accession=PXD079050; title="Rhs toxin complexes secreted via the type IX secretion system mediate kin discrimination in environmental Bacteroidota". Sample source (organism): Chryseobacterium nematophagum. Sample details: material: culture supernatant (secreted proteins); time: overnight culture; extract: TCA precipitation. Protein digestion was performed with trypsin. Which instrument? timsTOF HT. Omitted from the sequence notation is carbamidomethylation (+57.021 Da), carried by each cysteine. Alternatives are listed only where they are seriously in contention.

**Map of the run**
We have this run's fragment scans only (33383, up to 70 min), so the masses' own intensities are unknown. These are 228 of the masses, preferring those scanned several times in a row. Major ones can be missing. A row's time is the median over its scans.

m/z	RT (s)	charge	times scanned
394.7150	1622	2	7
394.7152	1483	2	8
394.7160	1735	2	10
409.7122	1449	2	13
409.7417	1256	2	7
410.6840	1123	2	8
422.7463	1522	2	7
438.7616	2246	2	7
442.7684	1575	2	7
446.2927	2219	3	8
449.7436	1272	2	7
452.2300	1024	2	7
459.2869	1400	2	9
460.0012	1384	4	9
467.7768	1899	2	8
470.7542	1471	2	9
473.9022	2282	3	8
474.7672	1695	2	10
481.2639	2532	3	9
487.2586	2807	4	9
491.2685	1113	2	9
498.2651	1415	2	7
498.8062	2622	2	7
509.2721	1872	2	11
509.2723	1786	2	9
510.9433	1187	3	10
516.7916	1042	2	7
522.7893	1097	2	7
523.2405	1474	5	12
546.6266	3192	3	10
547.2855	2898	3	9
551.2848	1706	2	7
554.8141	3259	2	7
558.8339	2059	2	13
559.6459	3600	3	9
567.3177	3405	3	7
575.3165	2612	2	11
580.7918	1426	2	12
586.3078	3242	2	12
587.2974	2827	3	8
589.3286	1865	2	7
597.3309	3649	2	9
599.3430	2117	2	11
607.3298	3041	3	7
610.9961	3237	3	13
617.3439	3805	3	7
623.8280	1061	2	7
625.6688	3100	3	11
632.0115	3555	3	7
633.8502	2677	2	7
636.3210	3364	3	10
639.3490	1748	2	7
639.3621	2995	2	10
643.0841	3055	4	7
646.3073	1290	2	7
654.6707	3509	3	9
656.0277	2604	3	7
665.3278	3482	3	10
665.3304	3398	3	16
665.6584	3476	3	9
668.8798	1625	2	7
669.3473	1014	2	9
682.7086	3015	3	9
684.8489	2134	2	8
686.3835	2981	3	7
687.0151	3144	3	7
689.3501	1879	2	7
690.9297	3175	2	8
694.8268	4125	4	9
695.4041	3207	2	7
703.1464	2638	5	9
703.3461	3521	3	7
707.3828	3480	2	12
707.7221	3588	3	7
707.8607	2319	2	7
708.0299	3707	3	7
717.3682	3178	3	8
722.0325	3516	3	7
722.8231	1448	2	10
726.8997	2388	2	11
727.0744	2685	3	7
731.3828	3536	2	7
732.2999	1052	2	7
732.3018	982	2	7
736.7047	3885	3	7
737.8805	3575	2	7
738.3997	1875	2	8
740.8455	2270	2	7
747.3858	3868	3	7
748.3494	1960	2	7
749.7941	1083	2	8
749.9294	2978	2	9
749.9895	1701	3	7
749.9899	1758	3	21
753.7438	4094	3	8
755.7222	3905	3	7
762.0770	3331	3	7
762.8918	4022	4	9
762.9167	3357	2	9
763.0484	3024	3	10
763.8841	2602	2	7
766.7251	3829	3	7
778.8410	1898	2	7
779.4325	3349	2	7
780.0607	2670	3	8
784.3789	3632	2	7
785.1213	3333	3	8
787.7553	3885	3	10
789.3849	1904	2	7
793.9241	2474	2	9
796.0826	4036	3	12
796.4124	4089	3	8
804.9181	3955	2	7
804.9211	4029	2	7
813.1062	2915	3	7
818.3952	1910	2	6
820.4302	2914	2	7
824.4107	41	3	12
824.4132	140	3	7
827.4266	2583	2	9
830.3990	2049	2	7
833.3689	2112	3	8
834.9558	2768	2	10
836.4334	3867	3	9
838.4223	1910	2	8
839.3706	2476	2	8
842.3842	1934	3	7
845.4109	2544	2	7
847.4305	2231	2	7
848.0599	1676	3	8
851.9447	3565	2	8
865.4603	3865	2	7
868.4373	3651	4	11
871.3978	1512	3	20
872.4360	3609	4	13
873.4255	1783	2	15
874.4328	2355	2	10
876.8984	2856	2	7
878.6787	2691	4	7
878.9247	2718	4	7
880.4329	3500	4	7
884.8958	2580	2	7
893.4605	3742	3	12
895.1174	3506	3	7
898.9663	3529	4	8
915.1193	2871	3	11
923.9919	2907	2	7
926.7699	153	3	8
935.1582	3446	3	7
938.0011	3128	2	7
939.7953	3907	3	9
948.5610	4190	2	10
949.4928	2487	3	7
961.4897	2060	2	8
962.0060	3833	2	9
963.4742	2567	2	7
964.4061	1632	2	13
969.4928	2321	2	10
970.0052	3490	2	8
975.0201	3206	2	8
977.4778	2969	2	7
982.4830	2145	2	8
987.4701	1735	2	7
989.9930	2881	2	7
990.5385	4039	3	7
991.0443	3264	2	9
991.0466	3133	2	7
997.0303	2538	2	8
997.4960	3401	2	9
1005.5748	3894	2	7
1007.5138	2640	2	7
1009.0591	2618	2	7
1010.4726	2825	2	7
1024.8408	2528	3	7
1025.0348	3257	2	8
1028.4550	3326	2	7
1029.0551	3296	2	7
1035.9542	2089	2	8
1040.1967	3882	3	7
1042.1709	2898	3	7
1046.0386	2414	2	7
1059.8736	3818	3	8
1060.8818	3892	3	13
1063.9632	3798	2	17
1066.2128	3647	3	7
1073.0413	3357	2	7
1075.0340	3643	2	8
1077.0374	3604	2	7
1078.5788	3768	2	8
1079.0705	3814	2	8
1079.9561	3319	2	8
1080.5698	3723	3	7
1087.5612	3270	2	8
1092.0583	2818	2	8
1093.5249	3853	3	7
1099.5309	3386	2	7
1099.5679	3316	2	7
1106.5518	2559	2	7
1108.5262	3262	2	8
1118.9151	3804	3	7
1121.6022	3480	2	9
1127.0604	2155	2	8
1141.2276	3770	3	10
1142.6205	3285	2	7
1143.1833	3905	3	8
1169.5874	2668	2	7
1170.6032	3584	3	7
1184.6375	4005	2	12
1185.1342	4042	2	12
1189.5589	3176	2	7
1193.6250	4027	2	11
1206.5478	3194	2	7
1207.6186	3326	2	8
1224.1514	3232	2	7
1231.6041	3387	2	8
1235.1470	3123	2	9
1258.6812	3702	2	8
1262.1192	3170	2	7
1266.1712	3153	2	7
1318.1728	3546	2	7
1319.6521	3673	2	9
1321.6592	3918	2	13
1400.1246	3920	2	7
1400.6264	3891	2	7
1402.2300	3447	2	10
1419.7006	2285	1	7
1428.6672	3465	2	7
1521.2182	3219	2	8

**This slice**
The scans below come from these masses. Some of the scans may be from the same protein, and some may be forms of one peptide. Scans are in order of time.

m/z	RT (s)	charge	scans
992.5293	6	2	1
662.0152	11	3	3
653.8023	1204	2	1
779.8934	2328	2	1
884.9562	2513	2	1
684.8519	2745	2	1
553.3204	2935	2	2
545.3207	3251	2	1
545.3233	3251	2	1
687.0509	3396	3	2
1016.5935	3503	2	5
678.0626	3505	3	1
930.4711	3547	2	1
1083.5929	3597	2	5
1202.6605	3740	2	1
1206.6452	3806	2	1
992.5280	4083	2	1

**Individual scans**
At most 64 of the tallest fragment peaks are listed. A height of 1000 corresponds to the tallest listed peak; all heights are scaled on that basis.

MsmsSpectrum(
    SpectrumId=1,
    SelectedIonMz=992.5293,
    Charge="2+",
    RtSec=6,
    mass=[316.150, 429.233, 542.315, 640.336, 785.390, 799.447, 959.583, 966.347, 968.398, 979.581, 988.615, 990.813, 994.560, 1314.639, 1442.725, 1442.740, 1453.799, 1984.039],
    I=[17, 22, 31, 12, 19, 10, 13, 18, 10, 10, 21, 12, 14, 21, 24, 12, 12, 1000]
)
Labelled peaks: 1984.039 p; 542.315 b5; 1442.725 y13; 429.233 b4; 1314.639 y12; 785.390 y7; 316.150 b3; 799.447 b7
Putative IDs:
1) SEVIIKEDLTAAAYAAYR (prob. 90%)
From: ATPase (D1632_04760, A0A3M7LEJ9)

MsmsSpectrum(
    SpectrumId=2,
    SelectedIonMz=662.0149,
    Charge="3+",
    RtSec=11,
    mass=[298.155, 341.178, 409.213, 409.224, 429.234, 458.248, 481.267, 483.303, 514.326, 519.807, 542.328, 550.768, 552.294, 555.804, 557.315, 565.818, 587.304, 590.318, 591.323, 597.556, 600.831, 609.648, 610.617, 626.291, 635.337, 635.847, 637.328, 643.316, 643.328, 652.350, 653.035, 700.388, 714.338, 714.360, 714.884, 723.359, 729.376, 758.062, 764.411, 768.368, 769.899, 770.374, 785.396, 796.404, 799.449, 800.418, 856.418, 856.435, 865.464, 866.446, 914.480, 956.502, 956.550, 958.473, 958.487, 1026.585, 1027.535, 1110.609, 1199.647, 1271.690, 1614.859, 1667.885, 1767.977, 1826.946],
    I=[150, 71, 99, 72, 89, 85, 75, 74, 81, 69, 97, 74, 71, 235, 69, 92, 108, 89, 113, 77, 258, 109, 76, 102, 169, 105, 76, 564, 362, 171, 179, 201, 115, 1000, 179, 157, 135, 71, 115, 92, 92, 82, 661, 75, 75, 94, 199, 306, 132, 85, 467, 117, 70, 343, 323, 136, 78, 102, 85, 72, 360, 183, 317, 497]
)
The same neutral mass as scan 1, at another charge and at about the same time. The peaks in common include that scan's b4, b5, b7 and y7.
Labelled peaks: 714.360 y6; 785.396 y7; 643.316 y5; 914.480 b8; 1767.977 y16; 856.435 y8; 555.804 b10-H2O++; 591.323 b11-H2O++; 635.847 b12++; 1110.609 b10-H2O; 626.291 y5-NH3; 542.328 b5; 768.368 y7-NH3; 769.899 y14-NH3++; 429.234 b4; 1199.647 b11; 514.326 a5; 799.449 b7; 409.224 y3
Putative IDs:
1) SEVIIKEDLTAAAYAAYR (prob. 99%)
From: ATPase (D1632_04760, A0A3M7LEJ9)

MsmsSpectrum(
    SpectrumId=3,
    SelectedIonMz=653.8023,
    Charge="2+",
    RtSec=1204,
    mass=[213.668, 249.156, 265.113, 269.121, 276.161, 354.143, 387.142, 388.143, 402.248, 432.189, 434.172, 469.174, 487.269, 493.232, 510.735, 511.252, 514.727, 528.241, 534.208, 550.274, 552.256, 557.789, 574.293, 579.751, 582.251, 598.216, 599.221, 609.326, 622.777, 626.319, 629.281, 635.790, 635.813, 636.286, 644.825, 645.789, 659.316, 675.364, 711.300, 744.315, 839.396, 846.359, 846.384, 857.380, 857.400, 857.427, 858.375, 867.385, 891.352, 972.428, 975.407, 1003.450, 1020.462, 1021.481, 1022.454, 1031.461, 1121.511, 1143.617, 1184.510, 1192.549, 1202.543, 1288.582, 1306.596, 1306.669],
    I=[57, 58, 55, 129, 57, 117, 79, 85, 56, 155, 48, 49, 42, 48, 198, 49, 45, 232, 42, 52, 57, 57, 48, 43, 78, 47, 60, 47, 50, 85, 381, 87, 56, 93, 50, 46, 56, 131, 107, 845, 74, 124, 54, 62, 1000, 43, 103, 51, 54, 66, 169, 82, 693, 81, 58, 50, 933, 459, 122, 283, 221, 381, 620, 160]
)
Labelled peaks: 857.400 y7; 1121.511 y9; 744.315 y6; 1020.462 y8; 1306.596 p; 1192.549 y10; 528.241 y4; 510.735 y8++; 432.189 b4-H2O; 269.121 b3-H2O; 354.143 internal DTH; 839.396 y7-H2O; 552.256 y9-H2O++; 493.232 internal TYLD
Putative IDs:
1) NATYLDTHDEK (prob. 99%)
From: VWA domain-containing protein (D1632_14930, A0A3M7LA16)

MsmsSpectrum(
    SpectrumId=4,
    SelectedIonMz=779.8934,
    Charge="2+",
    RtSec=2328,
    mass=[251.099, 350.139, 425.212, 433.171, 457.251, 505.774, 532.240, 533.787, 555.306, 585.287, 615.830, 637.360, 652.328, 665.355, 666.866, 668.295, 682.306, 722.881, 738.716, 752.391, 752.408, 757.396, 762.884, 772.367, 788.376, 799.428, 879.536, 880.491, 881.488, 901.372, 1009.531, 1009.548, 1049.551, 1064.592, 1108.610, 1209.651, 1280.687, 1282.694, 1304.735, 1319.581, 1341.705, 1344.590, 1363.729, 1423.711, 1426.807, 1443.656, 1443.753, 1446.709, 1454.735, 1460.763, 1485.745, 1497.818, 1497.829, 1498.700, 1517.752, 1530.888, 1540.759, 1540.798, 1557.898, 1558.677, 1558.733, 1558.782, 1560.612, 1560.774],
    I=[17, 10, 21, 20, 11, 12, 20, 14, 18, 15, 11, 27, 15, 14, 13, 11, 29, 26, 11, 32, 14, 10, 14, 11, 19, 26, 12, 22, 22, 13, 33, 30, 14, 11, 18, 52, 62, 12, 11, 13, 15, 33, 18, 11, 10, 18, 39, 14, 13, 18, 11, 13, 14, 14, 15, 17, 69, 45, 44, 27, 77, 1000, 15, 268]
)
Labelled peaks: 1558.782 p; 1280.687 y11; 1209.651 y10; 1443.753 y12; 1009.531 y8; 752.391 y6; 637.360 y5; 881.488 y7 13C; 880.491 y7; 425.212 y3; 433.171 b4-H2O; 532.240 b5-H2O; 1108.610 y9; 251.099 a2; 350.139 b3
Putative IDs:
1) DYATVEKDLVSYR (prob. 90%)
From: WG repeat-containing protein (D1632_00960, A0A3M7LCV4)

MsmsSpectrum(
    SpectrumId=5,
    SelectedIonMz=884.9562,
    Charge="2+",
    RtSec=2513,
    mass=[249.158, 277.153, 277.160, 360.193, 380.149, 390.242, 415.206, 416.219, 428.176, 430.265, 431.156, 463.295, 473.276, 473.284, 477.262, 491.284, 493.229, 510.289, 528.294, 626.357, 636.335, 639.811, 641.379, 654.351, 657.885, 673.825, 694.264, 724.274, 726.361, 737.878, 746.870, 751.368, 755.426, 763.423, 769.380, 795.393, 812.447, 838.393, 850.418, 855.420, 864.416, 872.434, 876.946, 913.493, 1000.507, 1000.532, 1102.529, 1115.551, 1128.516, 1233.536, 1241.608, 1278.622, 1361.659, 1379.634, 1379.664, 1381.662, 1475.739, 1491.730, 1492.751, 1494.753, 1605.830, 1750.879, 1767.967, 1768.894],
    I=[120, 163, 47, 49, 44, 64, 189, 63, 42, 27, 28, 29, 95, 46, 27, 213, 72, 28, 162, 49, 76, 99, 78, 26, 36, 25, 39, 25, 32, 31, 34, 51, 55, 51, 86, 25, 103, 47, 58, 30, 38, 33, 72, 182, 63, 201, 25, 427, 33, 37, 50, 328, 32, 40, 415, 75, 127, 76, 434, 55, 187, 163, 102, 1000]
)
Labelled peaks: 1768.894 p; 1492.751 y13; 1115.551 y10; 1379.664 y12; 1278.622 y11; 491.284 b4; 1000.532 y9; 415.206 y3; 1605.830 y14; 913.493 y8; 277.153 b2; 528.294 y4; 1475.739 y13-NH3; 249.158 a2; 812.447 y7; 639.811 y11++; 473.276 b4-H2O; 769.380 b6; 641.379 y5; 636.335 b5-H2O; 1491.730 b13; 493.229 internal LTYD; 390.242 b3; 755.426 y6; 751.368 b6-H2O; 1241.608 b11; 626.357 a5; 838.393 b7-H2O; 380.149 internal TYD; 746.870 y13++; 1128.516 b10; 1361.659 y12-H2O; 737.878 b13-NH3++; 463.295 a4; 510.289 y4-H2O; 654.351 b5
Putative IDs:
1) YLLTYDSTGNIIHMK (prob. 99%)
From: mannose-1-phosphate guanylyltransferase (D1631_02985, A0A3M7TJI2)

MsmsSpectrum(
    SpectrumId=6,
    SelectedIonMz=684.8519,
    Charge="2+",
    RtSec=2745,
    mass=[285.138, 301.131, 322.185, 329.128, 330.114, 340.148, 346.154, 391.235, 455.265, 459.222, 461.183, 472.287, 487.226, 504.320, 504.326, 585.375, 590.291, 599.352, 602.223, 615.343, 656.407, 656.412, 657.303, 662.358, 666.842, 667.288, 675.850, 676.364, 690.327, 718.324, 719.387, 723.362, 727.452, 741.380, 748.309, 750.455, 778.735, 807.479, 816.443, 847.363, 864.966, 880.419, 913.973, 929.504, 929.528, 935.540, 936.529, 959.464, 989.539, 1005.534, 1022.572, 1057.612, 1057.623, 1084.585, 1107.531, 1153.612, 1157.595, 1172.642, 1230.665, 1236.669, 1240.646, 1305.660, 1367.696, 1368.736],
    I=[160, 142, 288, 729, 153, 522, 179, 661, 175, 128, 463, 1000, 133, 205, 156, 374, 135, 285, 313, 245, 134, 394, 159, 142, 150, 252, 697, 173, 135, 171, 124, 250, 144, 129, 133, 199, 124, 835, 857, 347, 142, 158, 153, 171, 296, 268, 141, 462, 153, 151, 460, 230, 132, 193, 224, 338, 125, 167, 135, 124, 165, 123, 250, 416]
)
Labelled peaks: 807.479 y7; 329.128 b3-H2O; 675.850 p-H2O++; 391.235 y3; 1022.572 y9; 1153.612 y10; 602.223 b6-NH3; 935.540 y8; 1107.531 b10-H2O; 504.320 y4; 750.455 y6; 1240.646 y11; 330.114 b3-NH3; 748.309 b7-H2O
Putative IDs:
1) QSMSQGFVIFPK (prob. 99%)
From: VWA domain-containing protein (D1632_14930, A0A3M7LA16)

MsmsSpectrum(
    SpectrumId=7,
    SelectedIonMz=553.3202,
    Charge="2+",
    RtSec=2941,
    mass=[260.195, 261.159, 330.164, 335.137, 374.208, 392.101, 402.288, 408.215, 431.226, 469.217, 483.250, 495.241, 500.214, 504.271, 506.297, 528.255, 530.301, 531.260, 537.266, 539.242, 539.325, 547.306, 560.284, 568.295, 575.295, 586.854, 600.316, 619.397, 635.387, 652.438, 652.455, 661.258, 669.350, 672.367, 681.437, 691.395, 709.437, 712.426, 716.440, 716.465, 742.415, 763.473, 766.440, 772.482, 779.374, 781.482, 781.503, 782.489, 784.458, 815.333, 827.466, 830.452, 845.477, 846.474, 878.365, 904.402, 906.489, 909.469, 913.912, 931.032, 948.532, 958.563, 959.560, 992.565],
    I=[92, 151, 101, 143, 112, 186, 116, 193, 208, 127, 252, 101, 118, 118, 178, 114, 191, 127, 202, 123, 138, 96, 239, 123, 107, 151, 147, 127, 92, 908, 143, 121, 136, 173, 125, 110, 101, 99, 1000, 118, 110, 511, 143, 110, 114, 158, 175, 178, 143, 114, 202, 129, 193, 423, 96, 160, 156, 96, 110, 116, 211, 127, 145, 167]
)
Labelled peaks: 716.440 y6; 652.438 y6-CH4SO; 827.466 y7-H2O; 845.477 y7; 506.297 y4; 781.482 y7-CH4SO; 261.159 b2; 959.560 y8 13C; 619.397 y5; 958.563 y8; 260.195 y2
Putative IDs:
1) FLEPLM(ox)VLK (prob. 99%)
From: VWA domain-containing protein (D1632_14930, A0A3M7LA16)

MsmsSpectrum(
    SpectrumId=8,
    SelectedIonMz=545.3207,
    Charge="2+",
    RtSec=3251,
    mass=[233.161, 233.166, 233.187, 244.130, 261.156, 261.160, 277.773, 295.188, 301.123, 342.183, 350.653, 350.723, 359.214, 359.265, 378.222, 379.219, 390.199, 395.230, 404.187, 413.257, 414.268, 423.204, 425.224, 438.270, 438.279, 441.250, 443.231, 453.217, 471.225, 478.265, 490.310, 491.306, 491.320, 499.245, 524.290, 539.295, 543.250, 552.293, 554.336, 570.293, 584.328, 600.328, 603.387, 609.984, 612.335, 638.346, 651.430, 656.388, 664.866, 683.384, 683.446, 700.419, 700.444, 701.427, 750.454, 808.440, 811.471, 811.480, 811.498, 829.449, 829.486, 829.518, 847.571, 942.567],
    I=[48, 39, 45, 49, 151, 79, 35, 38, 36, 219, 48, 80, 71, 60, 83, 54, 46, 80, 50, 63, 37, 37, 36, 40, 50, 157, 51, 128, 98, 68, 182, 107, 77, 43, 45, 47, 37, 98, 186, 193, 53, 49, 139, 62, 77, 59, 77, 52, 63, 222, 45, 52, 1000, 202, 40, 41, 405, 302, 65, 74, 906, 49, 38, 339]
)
Compared with scan 7, the neutral mass is about 16.00 Da lighter. Shared peaks include that scan's b2. Moved by the same mass: scan 7's y4 to 490.310, y5 to 603.387, y6 to 700.444, y7 to 829.486, y8 to 942.567.
Labelled peaks: 700.444 y6; 829.486 y7; 811.471 y7-H2O; 942.567 y8; 342.183 internal PLM; 554.336 internal PLMVL; 490.310 y4; 441.250 internal PLMV; 603.387 y5; 471.225 internal EPLM; 350.723 y6++; 261.160 b2; 359.265 y3; 600.328 b5; 390.199 b3; 233.166 a2
Putative IDs:
1) FLEPLMVLK (prob. 99%)
From: VWA domain-containing protein (D1632_14930, A0A3M7LA16)

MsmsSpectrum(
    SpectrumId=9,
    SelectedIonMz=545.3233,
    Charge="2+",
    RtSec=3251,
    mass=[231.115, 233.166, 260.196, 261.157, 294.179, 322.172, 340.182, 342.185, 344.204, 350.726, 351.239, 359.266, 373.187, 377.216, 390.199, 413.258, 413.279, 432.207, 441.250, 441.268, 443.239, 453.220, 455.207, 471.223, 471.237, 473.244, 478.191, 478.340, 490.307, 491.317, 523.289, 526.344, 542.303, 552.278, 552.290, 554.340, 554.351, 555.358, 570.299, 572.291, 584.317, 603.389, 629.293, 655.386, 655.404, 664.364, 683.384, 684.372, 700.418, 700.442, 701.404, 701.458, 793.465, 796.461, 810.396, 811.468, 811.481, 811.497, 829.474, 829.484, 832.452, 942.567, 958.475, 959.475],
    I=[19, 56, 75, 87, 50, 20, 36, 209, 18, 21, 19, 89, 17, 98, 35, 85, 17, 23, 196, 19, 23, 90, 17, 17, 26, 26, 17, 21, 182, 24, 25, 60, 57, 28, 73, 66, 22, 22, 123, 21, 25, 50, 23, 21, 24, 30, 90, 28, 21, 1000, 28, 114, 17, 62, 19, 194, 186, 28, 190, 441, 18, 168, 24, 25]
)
Same precursor as scan 8 and at about the same time. The peaks in common include scan 8's b3, y3, y4, y5, y6, y6++, y7 and y8.
Labelled peaks: 700.442 y6; 829.484 y7; 342.185 internal PLM; 441.250 internal PLMV; 811.481 y7-H2O; 490.307 y4; 942.567 y8; 359.266 y3; 261.157 b2; 260.196 y2; 554.340 internal PLMVL; 233.166 a2; 603.389 y5; 390.199 b3; 350.726 y6++; 231.115 internal MV; 471.223 internal EPLM
Putative IDs:
1) FLEPLMVLK (prob. 99%)
From: VWA domain-containing protein (D1632_14930, A0A3M7LA16)

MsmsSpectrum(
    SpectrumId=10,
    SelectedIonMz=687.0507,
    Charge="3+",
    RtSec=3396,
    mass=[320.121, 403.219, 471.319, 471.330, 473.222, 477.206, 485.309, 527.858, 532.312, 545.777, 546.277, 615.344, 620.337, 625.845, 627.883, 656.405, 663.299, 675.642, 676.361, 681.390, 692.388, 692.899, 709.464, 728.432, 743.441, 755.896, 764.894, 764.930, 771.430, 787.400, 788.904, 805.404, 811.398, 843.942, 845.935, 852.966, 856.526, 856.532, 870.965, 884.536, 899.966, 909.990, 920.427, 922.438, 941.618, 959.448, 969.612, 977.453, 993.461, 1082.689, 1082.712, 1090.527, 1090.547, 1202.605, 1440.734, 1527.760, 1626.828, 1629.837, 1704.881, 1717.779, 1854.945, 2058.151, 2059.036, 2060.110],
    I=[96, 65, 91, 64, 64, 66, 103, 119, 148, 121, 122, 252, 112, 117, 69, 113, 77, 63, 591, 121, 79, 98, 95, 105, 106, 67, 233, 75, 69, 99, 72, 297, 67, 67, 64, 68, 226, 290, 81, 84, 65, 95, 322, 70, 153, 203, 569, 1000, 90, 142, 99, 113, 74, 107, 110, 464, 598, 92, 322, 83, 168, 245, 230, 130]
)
Labelled peaks: 977.453 y11; 676.361 y8; 969.612 b9; 920.427 y10; 1704.881 y18; 805.404 y9; 856.526 b8; 959.448 y11-H2O; 941.618 a9; 532.312 y6; 1082.689 b10; 546.277 y12++ 13C; 545.777 y12++; 681.390 p-NH3+++; 485.309 b9++; 787.400 y9-H2O; 709.464 b7; 692.388 b13++; 1090.547 y12; 627.883 b12++; 843.942 y18-H2O++; 755.896 b15-NH3++
Putative IDs:
1) IKLPSLGFLIGDEGSGSAIGK (prob. 90%)
From: ATPase (D1632_04760, A0A3M7LEJ9)

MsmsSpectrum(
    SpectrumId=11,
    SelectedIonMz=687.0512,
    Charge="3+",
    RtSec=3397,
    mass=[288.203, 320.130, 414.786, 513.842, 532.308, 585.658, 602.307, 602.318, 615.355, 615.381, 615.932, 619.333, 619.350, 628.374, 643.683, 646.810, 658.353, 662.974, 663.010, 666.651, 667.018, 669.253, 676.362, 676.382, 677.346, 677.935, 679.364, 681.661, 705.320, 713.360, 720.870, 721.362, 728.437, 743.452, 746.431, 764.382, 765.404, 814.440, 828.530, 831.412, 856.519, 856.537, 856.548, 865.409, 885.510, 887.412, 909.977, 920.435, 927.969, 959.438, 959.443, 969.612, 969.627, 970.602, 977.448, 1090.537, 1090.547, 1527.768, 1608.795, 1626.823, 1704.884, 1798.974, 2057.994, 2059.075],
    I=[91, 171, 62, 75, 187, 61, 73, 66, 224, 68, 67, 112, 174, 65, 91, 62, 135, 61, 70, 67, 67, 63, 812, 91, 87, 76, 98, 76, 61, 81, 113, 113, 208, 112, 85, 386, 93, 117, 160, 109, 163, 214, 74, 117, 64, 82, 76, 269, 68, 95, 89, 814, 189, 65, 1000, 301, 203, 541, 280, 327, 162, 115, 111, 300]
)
Same precursor as scan 10 and at about the same time. The peaks in common include that scan's b8, b9, y6, y8, y10, y11, y12 and y18.
Labelled peaks: 977.448 y11; 969.612 b9; 676.362 y8; 1090.537 y12; 920.435 y10; 856.537 b8; 532.308 y6; 1704.884 y18; 828.530 a8; 658.353 y8-H2O; 619.333 y7; 959.443 y11-H2O; 602.318 y13++
Putative IDs:
1) IKLPSLGFLIGDEGSGSAIGK (prob. 90%)
From: ATPase (D1632_04760, A0A3M7LEJ9)

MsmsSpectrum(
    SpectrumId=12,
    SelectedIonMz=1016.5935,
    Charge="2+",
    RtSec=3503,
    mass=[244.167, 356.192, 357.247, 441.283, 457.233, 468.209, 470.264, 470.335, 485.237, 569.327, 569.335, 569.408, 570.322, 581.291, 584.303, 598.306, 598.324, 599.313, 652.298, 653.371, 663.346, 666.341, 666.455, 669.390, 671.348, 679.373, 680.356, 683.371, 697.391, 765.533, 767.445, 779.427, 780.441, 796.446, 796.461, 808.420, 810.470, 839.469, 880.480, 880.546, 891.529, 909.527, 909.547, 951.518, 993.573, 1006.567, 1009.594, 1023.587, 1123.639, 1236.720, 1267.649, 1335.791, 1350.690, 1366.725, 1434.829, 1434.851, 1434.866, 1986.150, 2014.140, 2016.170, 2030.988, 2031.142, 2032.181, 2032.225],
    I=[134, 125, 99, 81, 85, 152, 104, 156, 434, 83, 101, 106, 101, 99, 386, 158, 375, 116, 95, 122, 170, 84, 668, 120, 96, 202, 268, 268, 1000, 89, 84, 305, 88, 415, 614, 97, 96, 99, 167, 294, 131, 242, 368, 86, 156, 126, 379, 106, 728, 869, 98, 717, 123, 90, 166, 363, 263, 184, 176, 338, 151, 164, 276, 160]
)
Labelled peaks: 697.391 b6; 1236.720 y11; 1123.639 y10; 1335.791 y12; 666.455 y6; 796.461 b7; 485.237 b4; 1009.594 y9; 598.324 b5; 909.547 b8; 1434.851 y13; 779.427 b7-NH3; 880.546 y8; 2032.181 p; 680.356 b6-NH3; 679.373 b6-H2O; 470.335 y4; 468.209 b4-NH3; 244.167 y2; 891.529 b8-H2O; 1006.567 b9-NH3; 356.192 b3; 669.390 a6; 569.408 y5; 1023.587 b9; 470.264 internal QELV; 570.322 a5; 581.291 b5-NH3; 357.247 y3; 1267.649 b11; 1366.725 b12; 765.533 y7; 951.518 y17-NH3++
Putative IDs:
1) LNQELVVLNEDVPVLIPK (prob. 99%)
From: WG repeat-containing protein (D1632_00960, A0A3M7LCV4)

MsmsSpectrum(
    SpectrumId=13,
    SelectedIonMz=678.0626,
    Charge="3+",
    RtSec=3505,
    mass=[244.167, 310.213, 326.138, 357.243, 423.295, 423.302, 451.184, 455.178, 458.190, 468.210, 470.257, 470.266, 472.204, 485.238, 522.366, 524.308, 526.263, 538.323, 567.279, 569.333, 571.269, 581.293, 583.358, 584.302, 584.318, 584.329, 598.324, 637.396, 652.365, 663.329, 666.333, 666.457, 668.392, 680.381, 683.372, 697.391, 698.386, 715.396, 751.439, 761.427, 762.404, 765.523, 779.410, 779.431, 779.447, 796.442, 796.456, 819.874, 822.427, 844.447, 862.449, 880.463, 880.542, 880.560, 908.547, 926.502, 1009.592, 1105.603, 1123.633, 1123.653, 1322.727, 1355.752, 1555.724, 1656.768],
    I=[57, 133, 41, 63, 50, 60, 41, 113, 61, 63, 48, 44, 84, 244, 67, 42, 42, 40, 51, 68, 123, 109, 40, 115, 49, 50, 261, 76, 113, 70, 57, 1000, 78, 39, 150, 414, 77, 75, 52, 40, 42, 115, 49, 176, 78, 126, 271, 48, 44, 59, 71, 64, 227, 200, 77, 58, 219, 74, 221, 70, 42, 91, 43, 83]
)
The same neutral mass as scan 12, in a different charge state and at about the same time. Shared peaks include scan 12's b7, y2, y3, y6, y7, y8, y9 and y10.
Labelled peaks: 666.457 y6; 697.391 b6; 796.456 b7; 598.324 b5; 485.238 b4; 880.542 y8; 1123.633 y10; 1009.592 y9; 779.431 b7-NH3; 310.213 internal PVL; 765.523 y7; 581.293 b5-NH3; 472.204 internal LNED; 668.392 y12++; 1105.603 y10-H2O; 468.210 b4-NH3; 357.243 y3; 458.190 internal NEDV; 244.167 y2; 423.295 internal PVLI
Putative IDs:
1) LNQELVVLNEDVPVLIPK (prob. 99%)
From: WG repeat-containing protein (D1632_00960, A0A3M7LCV4)

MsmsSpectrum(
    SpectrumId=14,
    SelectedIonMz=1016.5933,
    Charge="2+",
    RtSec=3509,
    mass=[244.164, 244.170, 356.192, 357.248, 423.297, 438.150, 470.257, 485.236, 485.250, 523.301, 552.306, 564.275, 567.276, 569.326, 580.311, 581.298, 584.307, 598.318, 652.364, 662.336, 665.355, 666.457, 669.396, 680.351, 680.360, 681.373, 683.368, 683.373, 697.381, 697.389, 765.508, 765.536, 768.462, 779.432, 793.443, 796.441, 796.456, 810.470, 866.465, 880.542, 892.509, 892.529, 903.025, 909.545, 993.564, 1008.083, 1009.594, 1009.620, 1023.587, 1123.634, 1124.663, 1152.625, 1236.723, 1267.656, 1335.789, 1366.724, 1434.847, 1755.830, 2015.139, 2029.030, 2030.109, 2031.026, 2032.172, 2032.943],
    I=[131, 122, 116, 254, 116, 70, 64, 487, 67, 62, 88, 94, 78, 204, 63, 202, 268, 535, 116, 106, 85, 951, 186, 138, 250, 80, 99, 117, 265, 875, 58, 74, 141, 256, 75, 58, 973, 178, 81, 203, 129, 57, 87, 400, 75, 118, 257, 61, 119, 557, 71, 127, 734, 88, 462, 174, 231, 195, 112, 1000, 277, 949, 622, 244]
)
The same precursor as scan 12 and at about the same time. Shared peaks include that scan's y3, y6, y8, y9, y10, y11, y12 and y13.
Labelled peaks: 796.456 b7; 666.457 y6; 697.389 b6; 1236.723 y11; 2032.172 p; 1123.634 y10; 598.318 b5; 485.236 b4; 1335.789 y12; 909.545 b8; 1009.594 y9; 779.432 b7-NH3; 357.248 y3; 680.360 b6-NH3; 1434.847 y13; 880.542 y8; 581.298 b5-NH3; 669.396 a6; 1366.724 b12; 768.462 a7; 244.164 y2; 892.509 b8-NH3; 1152.625 b10; 1023.587 b9; 1008.083 p-NH3++; 423.297 internal PVLI; 356.192 b3; 1267.656 b11; 903.025 y16++; 580.311 b5-H2O
Putative IDs:
1) LNQELVVLNEDVPVLIPK (prob. 99%)
From: WG repeat-containing protein (D1632_00960, A0A3M7LCV4)

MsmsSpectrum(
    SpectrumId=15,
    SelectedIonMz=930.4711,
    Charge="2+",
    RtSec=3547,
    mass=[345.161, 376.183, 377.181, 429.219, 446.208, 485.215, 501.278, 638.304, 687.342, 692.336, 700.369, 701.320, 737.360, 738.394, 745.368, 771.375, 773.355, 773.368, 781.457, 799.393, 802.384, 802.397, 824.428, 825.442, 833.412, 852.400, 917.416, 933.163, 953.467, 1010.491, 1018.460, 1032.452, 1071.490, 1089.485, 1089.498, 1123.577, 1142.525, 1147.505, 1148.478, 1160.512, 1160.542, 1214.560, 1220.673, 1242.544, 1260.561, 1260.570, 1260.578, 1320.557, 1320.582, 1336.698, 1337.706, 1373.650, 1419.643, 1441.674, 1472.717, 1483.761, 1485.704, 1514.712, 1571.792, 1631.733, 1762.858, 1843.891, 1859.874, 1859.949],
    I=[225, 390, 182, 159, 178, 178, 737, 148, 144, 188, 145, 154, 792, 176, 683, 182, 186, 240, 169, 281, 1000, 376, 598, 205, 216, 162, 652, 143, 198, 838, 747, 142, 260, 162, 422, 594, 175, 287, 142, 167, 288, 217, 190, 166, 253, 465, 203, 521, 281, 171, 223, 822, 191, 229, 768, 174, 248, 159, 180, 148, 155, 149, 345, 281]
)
Labelled peaks: 1010.491 y8; 737.360 b6; 824.428 y6; 1123.577 y9; 1337.706 y11 13C; 833.412 b7-NH3; 953.467 y7; 377.181 b3; 1483.761 y12; 1336.698 y11
Putative IDs:
1) NYVFNVLGEPIYFER (prob. 99%)
From: VWA domain-containing protein (D1632_14930, A0A3M7LA16)
Looks chimeric with: NMVTGAAQMDGAILVCAATDGPM(ox)PQTR, charge 3, m/z 931.43; its peaks: 446.208 b4; 501.278 y4; 745.368 y6; 773.355 b8; 802.384 y7; 917.416 y8; 1018.460 y9; 1089.498 y10; 1260.570 b13; 1320.557 y12; 1373.650 b14; 1472.717 b15

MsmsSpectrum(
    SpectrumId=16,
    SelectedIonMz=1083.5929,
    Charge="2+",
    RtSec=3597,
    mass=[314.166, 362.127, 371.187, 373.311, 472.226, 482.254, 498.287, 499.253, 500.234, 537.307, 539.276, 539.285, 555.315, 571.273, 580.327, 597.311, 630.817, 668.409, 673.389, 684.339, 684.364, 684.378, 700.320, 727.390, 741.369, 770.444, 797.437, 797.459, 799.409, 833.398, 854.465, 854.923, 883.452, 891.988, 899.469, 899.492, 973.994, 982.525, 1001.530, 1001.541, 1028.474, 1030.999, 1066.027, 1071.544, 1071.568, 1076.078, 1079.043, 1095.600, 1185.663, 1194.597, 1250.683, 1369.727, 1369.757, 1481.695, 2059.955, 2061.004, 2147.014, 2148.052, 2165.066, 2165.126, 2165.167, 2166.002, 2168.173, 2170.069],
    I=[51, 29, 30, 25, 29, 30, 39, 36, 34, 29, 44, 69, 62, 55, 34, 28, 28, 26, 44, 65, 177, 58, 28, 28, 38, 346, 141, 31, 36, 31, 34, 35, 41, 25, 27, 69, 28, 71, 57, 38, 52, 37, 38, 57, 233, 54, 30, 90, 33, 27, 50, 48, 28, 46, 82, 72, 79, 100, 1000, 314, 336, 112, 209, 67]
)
Labelled peaks: 770.444 y7; 684.364 b7; 797.437 b8; 1095.600 b11; 982.525 b10; 555.315 b6; 673.389 y6; 854.465 b9; 537.307 b6-H2O
Putative IDs:
1) IADALAELGQLATQPDANIIK isolated at M+1 (prob. 90%)
From: Isocitrate dehydrogenase [NADP] (D1632_09180, A0A3M7LB53)

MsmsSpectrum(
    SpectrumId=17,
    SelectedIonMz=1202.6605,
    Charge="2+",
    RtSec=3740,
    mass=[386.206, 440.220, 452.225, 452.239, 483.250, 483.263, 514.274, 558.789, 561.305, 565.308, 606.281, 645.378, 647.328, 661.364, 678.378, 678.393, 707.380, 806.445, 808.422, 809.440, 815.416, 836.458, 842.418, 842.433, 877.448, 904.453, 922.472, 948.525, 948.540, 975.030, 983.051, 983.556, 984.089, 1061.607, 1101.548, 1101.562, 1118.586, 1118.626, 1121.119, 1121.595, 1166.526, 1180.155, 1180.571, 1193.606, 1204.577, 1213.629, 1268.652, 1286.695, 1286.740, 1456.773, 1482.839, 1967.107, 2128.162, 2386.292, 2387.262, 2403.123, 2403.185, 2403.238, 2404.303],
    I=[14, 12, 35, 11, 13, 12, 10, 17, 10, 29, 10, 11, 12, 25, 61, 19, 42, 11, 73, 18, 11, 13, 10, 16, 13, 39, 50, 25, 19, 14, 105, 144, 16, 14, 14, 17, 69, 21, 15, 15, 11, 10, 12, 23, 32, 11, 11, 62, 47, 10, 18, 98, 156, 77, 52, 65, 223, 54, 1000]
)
Labelled peaks: 2404.303 p; 2128.162 y20; 983.556 y19++ 13C; 983.051 y19++; 808.422 b7; 1118.586 b10; 1286.695 b12; 922.472 b8; 1286.740 y12; 707.380 b6; 904.453 b8-H2O; 452.225 y3; 565.308 y4; 948.525 y8; 661.364 y5-NH3; 1118.626 y10; 678.393 y5; 1482.839 y14; 1101.562 b10-NH3; 1121.119 y21++; 1061.607 y9; 440.220 b3; 1268.652 b12-H2O; 806.445 y6; 1456.773 b14
Putative IDs:
1) YLYPGLTNPVPAGIAAQLINYR (prob. 99%)
From: VWA domain-containing protein (D1632_14930, A0A3M7LA16)

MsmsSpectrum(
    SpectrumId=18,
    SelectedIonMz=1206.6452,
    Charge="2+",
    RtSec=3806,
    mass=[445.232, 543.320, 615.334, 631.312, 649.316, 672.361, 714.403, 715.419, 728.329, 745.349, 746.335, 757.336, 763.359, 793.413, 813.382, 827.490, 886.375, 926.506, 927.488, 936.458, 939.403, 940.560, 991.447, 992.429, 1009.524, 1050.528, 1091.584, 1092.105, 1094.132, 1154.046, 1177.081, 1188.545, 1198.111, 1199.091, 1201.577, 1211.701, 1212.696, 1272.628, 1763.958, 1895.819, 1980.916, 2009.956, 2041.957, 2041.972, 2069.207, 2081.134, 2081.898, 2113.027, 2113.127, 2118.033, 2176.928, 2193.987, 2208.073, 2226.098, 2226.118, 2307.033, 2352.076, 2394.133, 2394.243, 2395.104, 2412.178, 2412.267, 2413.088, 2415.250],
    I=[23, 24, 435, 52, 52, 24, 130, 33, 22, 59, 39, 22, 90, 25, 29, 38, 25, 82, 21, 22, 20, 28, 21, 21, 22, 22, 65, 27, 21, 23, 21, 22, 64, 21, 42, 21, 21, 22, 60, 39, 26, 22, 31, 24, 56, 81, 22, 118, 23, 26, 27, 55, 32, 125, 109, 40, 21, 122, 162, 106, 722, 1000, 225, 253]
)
Labelled peaks: 2412.267 p; 615.334 y5; 714.403 y6; 763.359 b7; 2081.134 y19; 1091.584 y20++; 1198.111 p-NH3++; 1763.958 y16; 745.349 b7-H2O; 631.312 b6-H2O; 649.316 b6; 1201.577 b11; 746.335 b7-NH3; 827.490 y7; 940.560 y8; 445.232 b4; 1272.628 b12; 1211.701 y11; 1212.696 y11 13C
Putative IDs:
1) TETIGFNPNNIAAELIVPEIEK (prob. 99%)
From: ATPase (D1632_04760, A0A3M7LEJ9)

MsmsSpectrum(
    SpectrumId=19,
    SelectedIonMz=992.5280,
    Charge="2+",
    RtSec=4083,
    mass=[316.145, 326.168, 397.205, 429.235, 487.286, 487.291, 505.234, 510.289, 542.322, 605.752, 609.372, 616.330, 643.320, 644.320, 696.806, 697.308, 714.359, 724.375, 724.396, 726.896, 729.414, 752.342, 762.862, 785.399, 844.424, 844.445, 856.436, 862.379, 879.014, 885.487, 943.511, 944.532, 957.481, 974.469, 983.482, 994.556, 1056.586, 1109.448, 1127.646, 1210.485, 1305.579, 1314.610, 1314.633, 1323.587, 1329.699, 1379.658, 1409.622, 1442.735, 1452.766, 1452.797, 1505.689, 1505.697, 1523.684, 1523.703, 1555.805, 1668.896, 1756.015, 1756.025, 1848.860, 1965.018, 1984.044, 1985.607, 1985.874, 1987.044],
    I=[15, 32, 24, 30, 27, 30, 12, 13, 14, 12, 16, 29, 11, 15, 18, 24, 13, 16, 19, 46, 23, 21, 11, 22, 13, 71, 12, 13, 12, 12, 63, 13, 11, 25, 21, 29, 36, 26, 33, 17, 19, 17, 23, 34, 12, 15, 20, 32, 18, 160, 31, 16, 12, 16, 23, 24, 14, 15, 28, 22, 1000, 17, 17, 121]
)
Same precursor as scan 1, but 68 min later. The peaks in common include that scan's b3, b4, b5, y7, y12 and y13.
Labelled peaks: 1984.044 p; 1442.735 y13; 429.235 b4; 1668.896 y15; 1314.633 y12; 1555.805 y14; 785.399 y7; 316.145 b3; 542.322 b5; 714.359 y6; 856.436 y8; 957.481 y9; 643.320 y5
Putative IDs:
1) SEVIIKEDLTAAAYAAYR (prob. 90%)
From: ATPase (D1632_04760, A0A3M7LEJ9)

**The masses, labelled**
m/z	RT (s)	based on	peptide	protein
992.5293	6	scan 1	SEVIIKEDLTAAAYAAYR	ATPase (A0A3M7LEJ9)
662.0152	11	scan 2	SEVIIKEDLTAAAYAAYR	ATPase (A0A3M7LEJ9)
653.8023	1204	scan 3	NATYLDTHDEK	VWA domain-containing protein (A0A3M7LA16)
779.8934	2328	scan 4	DYATVEKDLVSYR	WG repeat-containing protein (A0A3M7LCV4)
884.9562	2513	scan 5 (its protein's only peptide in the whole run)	YLLTYDSTGNIIHMK	mannose-1-phosphate guanylyltransferase (A0A3M7TJI2) (rests on one peptide)
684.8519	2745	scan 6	QSMSQGFVIFPK	VWA domain-containing protein (A0A3M7LA16)
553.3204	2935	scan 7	FLEPLM(ox)VLK	VWA domain-containing protein (A0A3M7LA16)
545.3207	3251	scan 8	FLEPLMVLK	VWA domain-containing protein (A0A3M7LA16)
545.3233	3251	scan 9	FLEPLMVLK	VWA domain-containing protein (A0A3M7LA16)
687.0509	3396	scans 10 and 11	IKLPSLGFLIGDEGSGSAIGK	ATPase (A0A3M7LEJ9)
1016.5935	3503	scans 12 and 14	LNQELVVLNEDVPVLIPK	WG repeat-containing protein (A0A3M7LCV4)
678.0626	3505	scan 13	LNQELVVLNEDVPVLIPK	WG repeat-containing protein (A0A3M7LCV4)
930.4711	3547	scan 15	NYVFNVLGEPIYFER	VWA domain-containing protein (A0A3M7LA16)
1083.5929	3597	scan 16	IADALAELGQLATQPDANIIK isolated at M+1	Isocitrate dehydrogenase [NADP] (A0A3M7LB53)
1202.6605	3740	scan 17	YLYPGLTNPVPAGIAAQLINYR	VWA domain-containing protein (A0A3M7LA16)
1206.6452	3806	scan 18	TETIGFNPNNIAAELIVPEIEK	ATPase (A0A3M7LEJ9)
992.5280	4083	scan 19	SEVIIKEDLTAAAYAAYR	ATPase (A0A3M7LEJ9)

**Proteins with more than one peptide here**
- Scans 1, 2, 10, 11, 18 and 19: 3 peptides of ATPase (D1632_04760, A0A3M7LEJ9). These scans cover residues 27-48, 89-106 and 131-151 of its 283 residues.
- Scans 3, 6, 7, 8, 9, 15 and 17: 5 peptides of VWA domain-containing protein (D1632_14930, A0A3M7LA16). These scans cover residues 64-74, 81-89, 309-323, 539-550 and 603-624 of its 800 residues.
- Scans 4, 12, 13 and 14: 2 peptides of WG repeat-containing protein (D1632_00960, A0A3M7LCV4). These scans cover residues 48-65 and 113-125 of its 258 residues.